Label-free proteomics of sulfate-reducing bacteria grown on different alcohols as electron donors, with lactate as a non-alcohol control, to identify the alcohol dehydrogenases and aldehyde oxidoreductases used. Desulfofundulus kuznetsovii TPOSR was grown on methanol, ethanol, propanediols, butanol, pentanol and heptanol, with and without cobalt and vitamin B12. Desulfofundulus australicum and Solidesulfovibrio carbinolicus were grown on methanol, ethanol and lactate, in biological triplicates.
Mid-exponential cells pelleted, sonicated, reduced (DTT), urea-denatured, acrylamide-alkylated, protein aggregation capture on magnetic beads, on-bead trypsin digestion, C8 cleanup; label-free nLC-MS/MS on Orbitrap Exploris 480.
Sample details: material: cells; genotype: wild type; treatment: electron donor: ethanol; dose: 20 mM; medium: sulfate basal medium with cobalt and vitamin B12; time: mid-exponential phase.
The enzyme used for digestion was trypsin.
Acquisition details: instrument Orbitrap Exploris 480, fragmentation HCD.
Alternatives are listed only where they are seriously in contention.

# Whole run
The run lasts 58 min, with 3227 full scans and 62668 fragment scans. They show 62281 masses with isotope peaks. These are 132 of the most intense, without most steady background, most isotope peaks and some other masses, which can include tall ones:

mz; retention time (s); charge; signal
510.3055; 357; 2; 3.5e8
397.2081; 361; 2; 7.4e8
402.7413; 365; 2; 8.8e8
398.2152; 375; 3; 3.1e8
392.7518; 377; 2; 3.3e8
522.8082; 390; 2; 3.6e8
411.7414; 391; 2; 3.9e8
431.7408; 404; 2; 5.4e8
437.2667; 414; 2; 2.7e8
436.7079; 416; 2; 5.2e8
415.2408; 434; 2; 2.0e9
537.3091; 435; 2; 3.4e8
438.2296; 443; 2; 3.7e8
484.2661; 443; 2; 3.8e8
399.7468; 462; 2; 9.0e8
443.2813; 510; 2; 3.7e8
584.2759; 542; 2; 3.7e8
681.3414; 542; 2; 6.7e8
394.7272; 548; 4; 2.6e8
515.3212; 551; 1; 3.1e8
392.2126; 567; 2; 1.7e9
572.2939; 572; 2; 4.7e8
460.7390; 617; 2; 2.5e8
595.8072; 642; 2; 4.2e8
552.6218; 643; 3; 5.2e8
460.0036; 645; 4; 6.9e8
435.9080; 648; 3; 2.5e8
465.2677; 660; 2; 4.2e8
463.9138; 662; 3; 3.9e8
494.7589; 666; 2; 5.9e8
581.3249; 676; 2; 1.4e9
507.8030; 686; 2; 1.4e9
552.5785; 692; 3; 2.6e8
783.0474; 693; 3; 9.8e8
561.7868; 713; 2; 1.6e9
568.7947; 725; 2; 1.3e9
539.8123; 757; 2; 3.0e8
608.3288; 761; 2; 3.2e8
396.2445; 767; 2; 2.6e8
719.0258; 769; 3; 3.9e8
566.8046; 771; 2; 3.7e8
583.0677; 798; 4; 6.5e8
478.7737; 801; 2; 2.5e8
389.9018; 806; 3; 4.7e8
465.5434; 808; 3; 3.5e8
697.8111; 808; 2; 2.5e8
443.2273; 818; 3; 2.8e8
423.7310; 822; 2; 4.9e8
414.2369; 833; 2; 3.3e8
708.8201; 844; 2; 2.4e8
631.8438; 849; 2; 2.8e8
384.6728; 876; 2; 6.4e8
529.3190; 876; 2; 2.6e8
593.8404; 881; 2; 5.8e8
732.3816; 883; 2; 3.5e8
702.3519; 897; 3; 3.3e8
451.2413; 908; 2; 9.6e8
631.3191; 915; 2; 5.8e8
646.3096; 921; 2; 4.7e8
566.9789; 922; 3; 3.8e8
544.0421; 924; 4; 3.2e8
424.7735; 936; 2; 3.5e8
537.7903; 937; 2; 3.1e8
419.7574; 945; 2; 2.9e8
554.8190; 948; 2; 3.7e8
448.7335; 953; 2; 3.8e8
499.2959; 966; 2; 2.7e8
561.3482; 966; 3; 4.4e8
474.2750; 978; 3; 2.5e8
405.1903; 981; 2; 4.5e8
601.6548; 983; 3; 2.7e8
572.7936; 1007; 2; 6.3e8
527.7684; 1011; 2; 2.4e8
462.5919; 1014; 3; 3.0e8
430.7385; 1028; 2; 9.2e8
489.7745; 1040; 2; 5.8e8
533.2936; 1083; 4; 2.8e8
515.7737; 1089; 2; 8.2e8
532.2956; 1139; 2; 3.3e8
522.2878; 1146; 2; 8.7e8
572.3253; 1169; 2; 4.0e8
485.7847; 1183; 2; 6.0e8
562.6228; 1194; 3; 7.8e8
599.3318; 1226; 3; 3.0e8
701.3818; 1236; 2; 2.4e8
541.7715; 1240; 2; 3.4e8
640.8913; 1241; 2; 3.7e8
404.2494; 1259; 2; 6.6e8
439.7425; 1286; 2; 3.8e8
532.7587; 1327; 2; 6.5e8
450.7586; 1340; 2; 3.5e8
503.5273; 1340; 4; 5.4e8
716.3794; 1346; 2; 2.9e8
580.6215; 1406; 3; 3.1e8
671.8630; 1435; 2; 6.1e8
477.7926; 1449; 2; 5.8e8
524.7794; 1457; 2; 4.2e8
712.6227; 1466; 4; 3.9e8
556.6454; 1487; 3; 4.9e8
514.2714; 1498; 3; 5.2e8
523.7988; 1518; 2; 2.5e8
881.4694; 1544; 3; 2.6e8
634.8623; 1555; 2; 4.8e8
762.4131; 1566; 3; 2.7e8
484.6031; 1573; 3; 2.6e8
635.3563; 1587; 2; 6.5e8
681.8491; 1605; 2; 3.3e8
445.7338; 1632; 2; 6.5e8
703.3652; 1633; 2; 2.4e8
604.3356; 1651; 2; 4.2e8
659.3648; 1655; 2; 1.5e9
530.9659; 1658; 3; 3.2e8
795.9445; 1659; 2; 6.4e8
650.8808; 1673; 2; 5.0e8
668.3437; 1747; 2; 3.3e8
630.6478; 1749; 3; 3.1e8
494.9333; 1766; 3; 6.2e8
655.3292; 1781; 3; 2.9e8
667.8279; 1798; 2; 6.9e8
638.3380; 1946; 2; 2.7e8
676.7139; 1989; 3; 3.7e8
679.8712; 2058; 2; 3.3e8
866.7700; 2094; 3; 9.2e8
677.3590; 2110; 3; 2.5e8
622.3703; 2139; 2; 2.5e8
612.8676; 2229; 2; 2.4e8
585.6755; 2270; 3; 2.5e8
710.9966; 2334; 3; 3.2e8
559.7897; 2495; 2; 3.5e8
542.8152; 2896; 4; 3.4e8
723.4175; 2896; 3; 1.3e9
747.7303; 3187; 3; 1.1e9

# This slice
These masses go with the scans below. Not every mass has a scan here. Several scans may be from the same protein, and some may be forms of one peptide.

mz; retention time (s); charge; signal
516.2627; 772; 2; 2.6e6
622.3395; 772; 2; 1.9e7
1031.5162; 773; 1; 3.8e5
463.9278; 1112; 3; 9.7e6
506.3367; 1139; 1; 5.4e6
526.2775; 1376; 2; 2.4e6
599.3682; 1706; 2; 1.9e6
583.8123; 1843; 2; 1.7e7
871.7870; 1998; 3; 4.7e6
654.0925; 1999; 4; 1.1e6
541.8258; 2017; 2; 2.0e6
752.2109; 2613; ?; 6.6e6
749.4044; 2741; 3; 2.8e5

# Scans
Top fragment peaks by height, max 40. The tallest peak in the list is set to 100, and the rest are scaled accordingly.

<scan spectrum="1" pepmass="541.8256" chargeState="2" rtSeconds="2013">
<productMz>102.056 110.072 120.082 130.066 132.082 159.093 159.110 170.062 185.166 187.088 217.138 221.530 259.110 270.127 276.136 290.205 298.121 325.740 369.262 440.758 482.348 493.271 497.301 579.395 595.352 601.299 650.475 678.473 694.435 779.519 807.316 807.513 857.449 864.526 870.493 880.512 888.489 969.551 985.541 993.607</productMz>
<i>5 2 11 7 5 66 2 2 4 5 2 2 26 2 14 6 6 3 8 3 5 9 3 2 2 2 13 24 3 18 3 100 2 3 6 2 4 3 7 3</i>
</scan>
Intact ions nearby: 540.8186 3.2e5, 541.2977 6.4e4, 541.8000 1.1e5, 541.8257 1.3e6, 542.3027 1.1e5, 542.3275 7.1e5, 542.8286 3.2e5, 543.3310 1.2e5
Hits:
1) IVRLPVEWA (prob. 99%)
Source protein: DEAD/DEAH box helicase (C3Y92_19795, A0A4P6I5J6, Solidesulfovibrio carbinolicus)
Annotated peaks:
  102.06 imm E
  159.09 imm W
  185.17 a2
  276.14 y2
  290.21 b5^2
  369.26 b3
  482.35 b4
  497.30 b8^2
  579.40 b5
  601.30 y5
  650.48 a6
  678.47 b6
  779.52 a7
  807.51 b7
  870.49 y7
  969.55 y8
  993.61 b8

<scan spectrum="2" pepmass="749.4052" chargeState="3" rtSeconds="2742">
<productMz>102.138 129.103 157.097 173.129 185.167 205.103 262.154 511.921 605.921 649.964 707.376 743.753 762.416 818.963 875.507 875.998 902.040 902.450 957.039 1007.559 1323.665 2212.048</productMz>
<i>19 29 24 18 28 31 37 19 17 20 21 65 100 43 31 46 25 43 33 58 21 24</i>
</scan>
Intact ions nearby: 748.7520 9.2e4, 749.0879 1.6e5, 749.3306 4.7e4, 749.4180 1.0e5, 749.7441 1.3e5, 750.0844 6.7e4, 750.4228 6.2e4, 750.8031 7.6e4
Hits:
1) TMTYLLPVLEEVIRNPDSR (prob. 90%)
Source protein: DEAD/DEAH box helicase (C3Y92_19795, A0A4P6I5J6, Solidesulfovibrio carbinolicus)
Annotated peaks:
  205.10 a2
  262.15 y2
  762.42 y13^2
  818.96 y14^2
  875.51 y15^2
  957.04 y16^2
  1007.56 y17^2

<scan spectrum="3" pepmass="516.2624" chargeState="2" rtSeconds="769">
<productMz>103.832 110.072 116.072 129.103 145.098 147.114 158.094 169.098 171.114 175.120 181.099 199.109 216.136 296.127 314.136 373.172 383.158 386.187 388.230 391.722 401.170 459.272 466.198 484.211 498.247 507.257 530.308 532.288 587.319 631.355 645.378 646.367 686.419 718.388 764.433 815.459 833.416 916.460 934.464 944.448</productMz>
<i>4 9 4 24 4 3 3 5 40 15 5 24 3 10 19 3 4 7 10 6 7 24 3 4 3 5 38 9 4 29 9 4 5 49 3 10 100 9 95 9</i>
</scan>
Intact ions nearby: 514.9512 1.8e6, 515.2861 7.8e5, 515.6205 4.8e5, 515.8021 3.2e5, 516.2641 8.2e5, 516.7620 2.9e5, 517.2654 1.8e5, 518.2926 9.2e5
Hits:
1) PTDSTAAAAAR (prob. 99%)
Source protein: Bifunctional chorismate mutase/prephenate dehydratase (C3Y92_17730, A0A4P6HPF5, Solidesulfovibrio carbinolicus)
Annotated peaks:
  158.09 y1-NH3
  171.11 a2
  175.12 y1
  181.10 b2-H2O
  199.11 b2
  296.13 b3-H2O
  314.14 b3
  373.17 a4
  383.16 b4-H2O
  388.23 y4
  401.17 b4
  459.27 y5
  484.21 b5-H2O
  507.26 p-H2O^2
  530.31 y6
  631.36 y7
  718.39 y8
  833.42 y9
  916.46 y10-H2O
  934.46 y10

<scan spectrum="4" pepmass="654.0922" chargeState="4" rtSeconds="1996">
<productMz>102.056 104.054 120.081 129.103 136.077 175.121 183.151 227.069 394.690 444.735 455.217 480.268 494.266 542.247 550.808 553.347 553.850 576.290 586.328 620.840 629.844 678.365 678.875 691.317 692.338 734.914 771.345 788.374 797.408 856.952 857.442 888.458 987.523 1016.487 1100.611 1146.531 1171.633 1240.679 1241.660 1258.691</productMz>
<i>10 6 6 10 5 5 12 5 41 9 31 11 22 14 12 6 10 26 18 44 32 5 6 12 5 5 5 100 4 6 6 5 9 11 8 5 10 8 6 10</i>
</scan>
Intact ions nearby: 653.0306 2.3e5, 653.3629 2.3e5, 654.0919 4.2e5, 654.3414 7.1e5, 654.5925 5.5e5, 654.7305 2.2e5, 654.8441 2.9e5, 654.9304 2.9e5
Hits:
1) LAAMHHLNVLASPIEDLPDNWTR (prob. 99%)
Source protein: Bifunctional chorismate mutase/prephenate dehydratase (C3Y92_17730, A0A4P6HPF5, Solidesulfovibrio carbinolicus)
Annotated peaks:
  102.06 imm E
  104.05 imm M
  175.12 y1
  394.69 y6^2
  444.74 b8^2
  455.22 internal-PIED
  494.27 b9^2
  550.81 b10^2
  576.29 y4
  586.33 b11^2
  620.84 b12-H2O^2
  629.84 b12^2
  678.37 b13^2
  691.32 y5
  734.91 b14^2
  771.35 y6-NH3
  788.37 y6
  856.95 b16^2
  888.46 b8
  987.52 b9
  1016.49 y8
  1100.61 b10
  1240.68 b12-H2O
  1241.66 b12-NH3
  1258.69 b12

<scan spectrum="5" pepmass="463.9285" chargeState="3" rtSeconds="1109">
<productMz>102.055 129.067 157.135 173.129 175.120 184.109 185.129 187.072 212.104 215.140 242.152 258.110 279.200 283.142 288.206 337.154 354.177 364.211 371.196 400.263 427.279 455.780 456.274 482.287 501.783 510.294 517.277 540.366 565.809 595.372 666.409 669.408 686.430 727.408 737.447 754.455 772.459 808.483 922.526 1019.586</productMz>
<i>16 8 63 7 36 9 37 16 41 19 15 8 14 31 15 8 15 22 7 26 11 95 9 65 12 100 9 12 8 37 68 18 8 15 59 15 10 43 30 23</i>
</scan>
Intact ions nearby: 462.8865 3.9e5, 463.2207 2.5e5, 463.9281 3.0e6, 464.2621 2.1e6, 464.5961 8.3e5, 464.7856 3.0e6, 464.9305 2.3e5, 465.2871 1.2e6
Hits:
1) LAGEPNAAAIGHLR (prob. 99%)
Source protein: Bifunctional chorismate mutase/prephenate dehydratase (C3Y92_17730, A0A4P6HPF5, Solidesulfovibrio carbinolicus)
Annotated peaks:
  102.06 imm E
  129.07 internal-AG
  157.14 a2
  175.12 y1
  184.11 internal-PN-CO
  185.13 b2
  187.07 internal-GE
  212.10 internal-PN
  242.15 b3
  258.11 internal-AGE
  283.14 internal-PNA
  288.21 y2
  354.18 internal-PNAA
  371.20 b4
  482.29 y4
  501.78 y10-NH3^2
  510.29 y10^2
  565.81 y11-H2O^2
  595.37 y5
  666.41 y6
  737.45 y7
  808.48 y8
  922.53 y9
  1019.59 y10

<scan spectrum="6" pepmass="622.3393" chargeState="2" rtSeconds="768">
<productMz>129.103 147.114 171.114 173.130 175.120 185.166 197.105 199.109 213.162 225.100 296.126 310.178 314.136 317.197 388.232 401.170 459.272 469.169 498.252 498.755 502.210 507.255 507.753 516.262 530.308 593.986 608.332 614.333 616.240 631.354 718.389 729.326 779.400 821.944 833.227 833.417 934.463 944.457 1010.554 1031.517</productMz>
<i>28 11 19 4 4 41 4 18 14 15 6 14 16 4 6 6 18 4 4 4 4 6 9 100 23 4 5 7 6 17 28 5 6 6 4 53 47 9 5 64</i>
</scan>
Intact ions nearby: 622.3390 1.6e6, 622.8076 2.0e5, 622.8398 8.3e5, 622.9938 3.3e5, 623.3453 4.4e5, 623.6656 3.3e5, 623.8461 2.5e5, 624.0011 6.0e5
Relative to scan 3, this peptide measures about 212.15 Da heavier. The two peak together, so the shorter may have broken off the longer in the ion source. Shared peaks include scan 3's y1, y4, y5, y6, y7, y8, y9 and y10.
Hits:
1) VIPTDSTAAAAAR (prob. 99%)
Source protein: Bifunctional chorismate mutase/prephenate dehydratase (C3Y92_17730, A0A4P6HPF5, Solidesulfovibrio carbinolicus)
Annotated peaks:
  171.11 internal-PT-CO
  175.12 y1
  185.17 a2
  199.11 internal-PT
  213.16 b2
  296.13 internal-PTD-H2O
  314.14 internal-PTD
  317.20 y3
  388.23 y4
  401.17 internal-PTDS
  459.27 y5
  507.26 y11-H2O^2
  507.75 y11-NH3^2
  516.26 y11^2
  530.31 y6
  614.33 y7-NH3
  631.35 y7
  718.39 y8
  833.42 y9
  934.46 y10
  1031.52 y11

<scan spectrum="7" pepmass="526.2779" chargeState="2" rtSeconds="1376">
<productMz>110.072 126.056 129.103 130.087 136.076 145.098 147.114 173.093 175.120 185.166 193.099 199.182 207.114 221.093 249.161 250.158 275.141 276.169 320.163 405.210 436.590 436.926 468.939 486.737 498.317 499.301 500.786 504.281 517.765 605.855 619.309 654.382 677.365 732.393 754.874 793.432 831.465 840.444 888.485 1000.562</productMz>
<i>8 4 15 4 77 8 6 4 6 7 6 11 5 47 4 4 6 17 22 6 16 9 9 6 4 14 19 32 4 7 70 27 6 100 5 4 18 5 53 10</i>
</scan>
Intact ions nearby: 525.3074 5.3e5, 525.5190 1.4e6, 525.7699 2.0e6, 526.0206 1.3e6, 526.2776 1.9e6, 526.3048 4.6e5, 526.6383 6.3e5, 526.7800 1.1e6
Hits:
1) YGVLDVETR (prob. 99%)
Source protein: DEAD/DEAH box helicase (C3Y92_19795, A0A4P6I5J6, Solidesulfovibrio carbinolicus)
Annotated peaks:
  136.08 imm Y
  175.12 y1
  193.10 a2
  221.09 b2
  276.17 y2
  320.16 b3
  405.21 y3
  504.28 y4
  517.77 p-NH3^2
  619.31 y5
  732.39 y6
  831.47 y7
  888.49 y8

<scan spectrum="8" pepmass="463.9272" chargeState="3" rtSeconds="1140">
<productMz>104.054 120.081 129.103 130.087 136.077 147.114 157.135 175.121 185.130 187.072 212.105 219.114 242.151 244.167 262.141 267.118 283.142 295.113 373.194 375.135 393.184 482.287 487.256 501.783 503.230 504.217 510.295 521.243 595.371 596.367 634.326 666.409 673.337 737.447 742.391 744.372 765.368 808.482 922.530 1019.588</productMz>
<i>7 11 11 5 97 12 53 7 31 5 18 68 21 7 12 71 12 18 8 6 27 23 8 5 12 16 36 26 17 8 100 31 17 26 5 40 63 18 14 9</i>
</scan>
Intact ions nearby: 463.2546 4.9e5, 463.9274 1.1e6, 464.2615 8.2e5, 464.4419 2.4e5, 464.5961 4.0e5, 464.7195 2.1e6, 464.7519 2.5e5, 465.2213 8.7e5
The same precursor as scan 5. Shared peaks include that scan's y4, y5, y6, y7, y8, y9, y10 and y10^2.
Hits:
1) LAGEPNAAAIGHLR (prob. 99%)
Source protein: Bifunctional chorismate mutase/prephenate dehydratase (C3Y92_17730, A0A4P6HPF5, Solidesulfovibrio carbinolicus)
Annotated peaks:
  157.14 a2
  175.12 y1
  185.13 b2
  242.15 b3
  283.14 internal-PNA
  482.29 y4
  501.78 y10-NH3^2
  510.30 y10^2
  595.37 y5
  666.41 y6
  737.45 y7
  808.48 y8
  922.53 y9
  1019.59 y10
Further peaks fit a co-eluting peptide: YMIQMDK (2+), giving y1 147.11, y2 262.14, b2 295.11, y3 393.18, y4 521.24, y5 634.33, y6 765.37

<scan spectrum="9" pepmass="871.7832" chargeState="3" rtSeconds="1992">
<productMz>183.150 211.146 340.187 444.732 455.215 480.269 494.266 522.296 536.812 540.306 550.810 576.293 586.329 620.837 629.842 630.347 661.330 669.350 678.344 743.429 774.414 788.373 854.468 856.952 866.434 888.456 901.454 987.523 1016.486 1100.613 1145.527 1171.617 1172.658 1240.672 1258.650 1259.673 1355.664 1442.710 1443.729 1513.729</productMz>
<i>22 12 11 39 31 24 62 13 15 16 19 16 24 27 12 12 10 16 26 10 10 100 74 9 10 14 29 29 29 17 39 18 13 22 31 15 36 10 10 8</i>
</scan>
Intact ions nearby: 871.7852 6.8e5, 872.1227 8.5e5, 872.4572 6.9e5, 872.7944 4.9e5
The same neutral mass as scan 4, in a different charge state and at about the same time. Recurring here: scan 4's b10, b10^2, b11^2, b12^2, b16^2, y4, y6 and y8.
Hits:
1) LAAMHHLNVLASPIEDLPDNWTR (prob. 99%)
Source protein: Bifunctional chorismate mutase/prephenate dehydratase (C3Y92_17730, A0A4P6HPF5, Solidesulfovibrio carbinolicus)
Annotated peaks:
  183.15 internal-PI-CO
  211.15 internal-PI
  340.19 internal-PIE
  444.73 b8^2
  455.22 internal-PIED
  494.27 b9^2
  550.81 b10^2
  576.29 y4
  586.33 b11^2
  620.84 b12-H2O^2
  629.84 b12^2
  630.35 b12^2 13C
  661.33 b6
  678.34 y11^2
  774.41 b7
  788.37 y6
  856.95 b16^2
  888.46 b8
  901.45 y7
  987.52 b9
  1016.49 y8
  1100.61 b10
  1145.53 y9
  1240.67 b12-H2O
  1355.66 y11
  1442.71 y12
  1513.73 y13

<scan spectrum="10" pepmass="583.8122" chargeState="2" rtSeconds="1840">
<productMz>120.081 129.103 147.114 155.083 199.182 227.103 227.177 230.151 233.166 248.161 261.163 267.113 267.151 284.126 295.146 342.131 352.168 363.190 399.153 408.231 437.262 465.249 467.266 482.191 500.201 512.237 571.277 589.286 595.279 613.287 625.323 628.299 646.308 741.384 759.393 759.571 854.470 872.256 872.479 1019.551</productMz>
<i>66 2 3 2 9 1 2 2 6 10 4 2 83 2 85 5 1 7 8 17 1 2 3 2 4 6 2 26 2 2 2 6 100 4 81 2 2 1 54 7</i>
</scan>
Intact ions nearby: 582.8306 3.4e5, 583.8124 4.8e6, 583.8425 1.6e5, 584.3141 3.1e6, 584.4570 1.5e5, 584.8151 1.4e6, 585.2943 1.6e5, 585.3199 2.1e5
Hits:
1) FFIIGPEDTK (prob. 99%)
Source protein: Bifunctional chorismate mutase/prephenate dehydratase (C3Y92_17730, A0A4P6HPF5, Solidesulfovibrio carbinolicus)
Annotated peaks:
  120.08 imm F
  129.10 y1-H2O
  147.11 y1
  155.08 internal-GP
  199.18 internal-II-CO
  227.10 internal-PE
  227.18 internal-II
  230.15 y2-H2O
  233.17 internal-FI-CO
  248.16 y2
  261.16 internal-FI
  267.15 a2
  284.13 internal-GPE
  295.15 b2
  342.13 internal-PED
  363.19 y3
  399.15 internal-GPED
  408.23 b3
  571.28 y5-H2O
  589.29 y5
  628.30 y6-H2O
  646.31 y6
  741.38 y7-H2O
  759.39 y7
  854.47 y8-H2O
  872.48 y8
  1019.55 y9

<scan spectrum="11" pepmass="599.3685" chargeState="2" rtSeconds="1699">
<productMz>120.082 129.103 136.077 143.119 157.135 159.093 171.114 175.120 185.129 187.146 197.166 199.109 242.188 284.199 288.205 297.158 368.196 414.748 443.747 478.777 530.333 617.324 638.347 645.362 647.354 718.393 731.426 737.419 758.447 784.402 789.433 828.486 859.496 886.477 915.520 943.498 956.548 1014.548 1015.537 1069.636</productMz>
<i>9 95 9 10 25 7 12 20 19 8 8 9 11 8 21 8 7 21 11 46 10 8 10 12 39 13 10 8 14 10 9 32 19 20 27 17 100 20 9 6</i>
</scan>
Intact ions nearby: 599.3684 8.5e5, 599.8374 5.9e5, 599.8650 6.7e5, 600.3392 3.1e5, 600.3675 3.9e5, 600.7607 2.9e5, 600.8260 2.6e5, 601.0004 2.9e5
Hits:
1) KLPTLDILER (prob. 99%)
Source protein: DEAD/DEAH box helicase (C3Y92_19795, A0A4P6I5J6, Solidesulfovibrio carbinolicus)
Annotated peaks:
  175.12 y1
  242.19 b2
  478.78 y8^2
  530.33 y4
  645.36 y5
  758.45 y6
  859.50 y7
  956.55 y8
  1069.64 y9

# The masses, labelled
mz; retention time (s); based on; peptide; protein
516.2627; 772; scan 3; PTDSTAAAAAR; Bifunctional chorismate mutase/prephenate dehydratase (A0A4P6HPF5)
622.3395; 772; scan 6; VIPTDSTAAAAAR; Bifunctional chorismate mutase/prephenate dehydratase (A0A4P6HPF5)
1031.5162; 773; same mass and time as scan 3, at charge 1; PTDSTAAAAAR; Bifunctional chorismate mutase/prephenate dehydratase (A0A4P6HPF5)
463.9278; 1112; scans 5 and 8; LAGEPNAAAIGHLR; Bifunctional chorismate mutase/prephenate dehydratase (A0A4P6HPF5)
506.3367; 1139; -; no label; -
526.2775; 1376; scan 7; YGVLDVETR; DEAD/DEAH box helicase (A0A4P6I5J6)
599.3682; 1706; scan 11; KLPTLDILER; DEAD/DEAH box helicase (A0A4P6I5J6)
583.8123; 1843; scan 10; FFIIGPEDTK; Bifunctional chorismate mutase/prephenate dehydratase (A0A4P6HPF5)
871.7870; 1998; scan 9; LAAMHHLNVLASPIEDLPDNWTR; Bifunctional chorismate mutase/prephenate dehydratase (A0A4P6HPF5)
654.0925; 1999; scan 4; LAAMHHLNVLASPIEDLPDNWTR; Bifunctional chorismate mutase/prephenate dehydratase (A0A4P6HPF5)
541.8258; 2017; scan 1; IVRLPVEWA; DEAD/DEAH box helicase (A0A4P6I5J6)
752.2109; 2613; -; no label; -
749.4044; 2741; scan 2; TMTYLLPVLEEVIRNPDSR; DEAD/DEAH box helicase (A0A4P6I5J6)

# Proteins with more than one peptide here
- Scans 1, 2, 7 and 11: 4 peptides of DEAD/DEAH box helicase (C3Y92_19795, A0A4P6I5J6, Solidesulfovibrio carbinolicus). These scans cover residues 108-126, 813-821, 895-904 and 979-987 of its 987 residues.
- Scans 3, 4, 5, 6, 8, 9 and 10: 5 peptides of Bifunctional chorismate mutase/prephenate dehydratase (C3Y92_17730, A0A4P6HPF5, Solidesulfovibrio carbinolicus). These scans cover residues 223-282 of its 384 residues.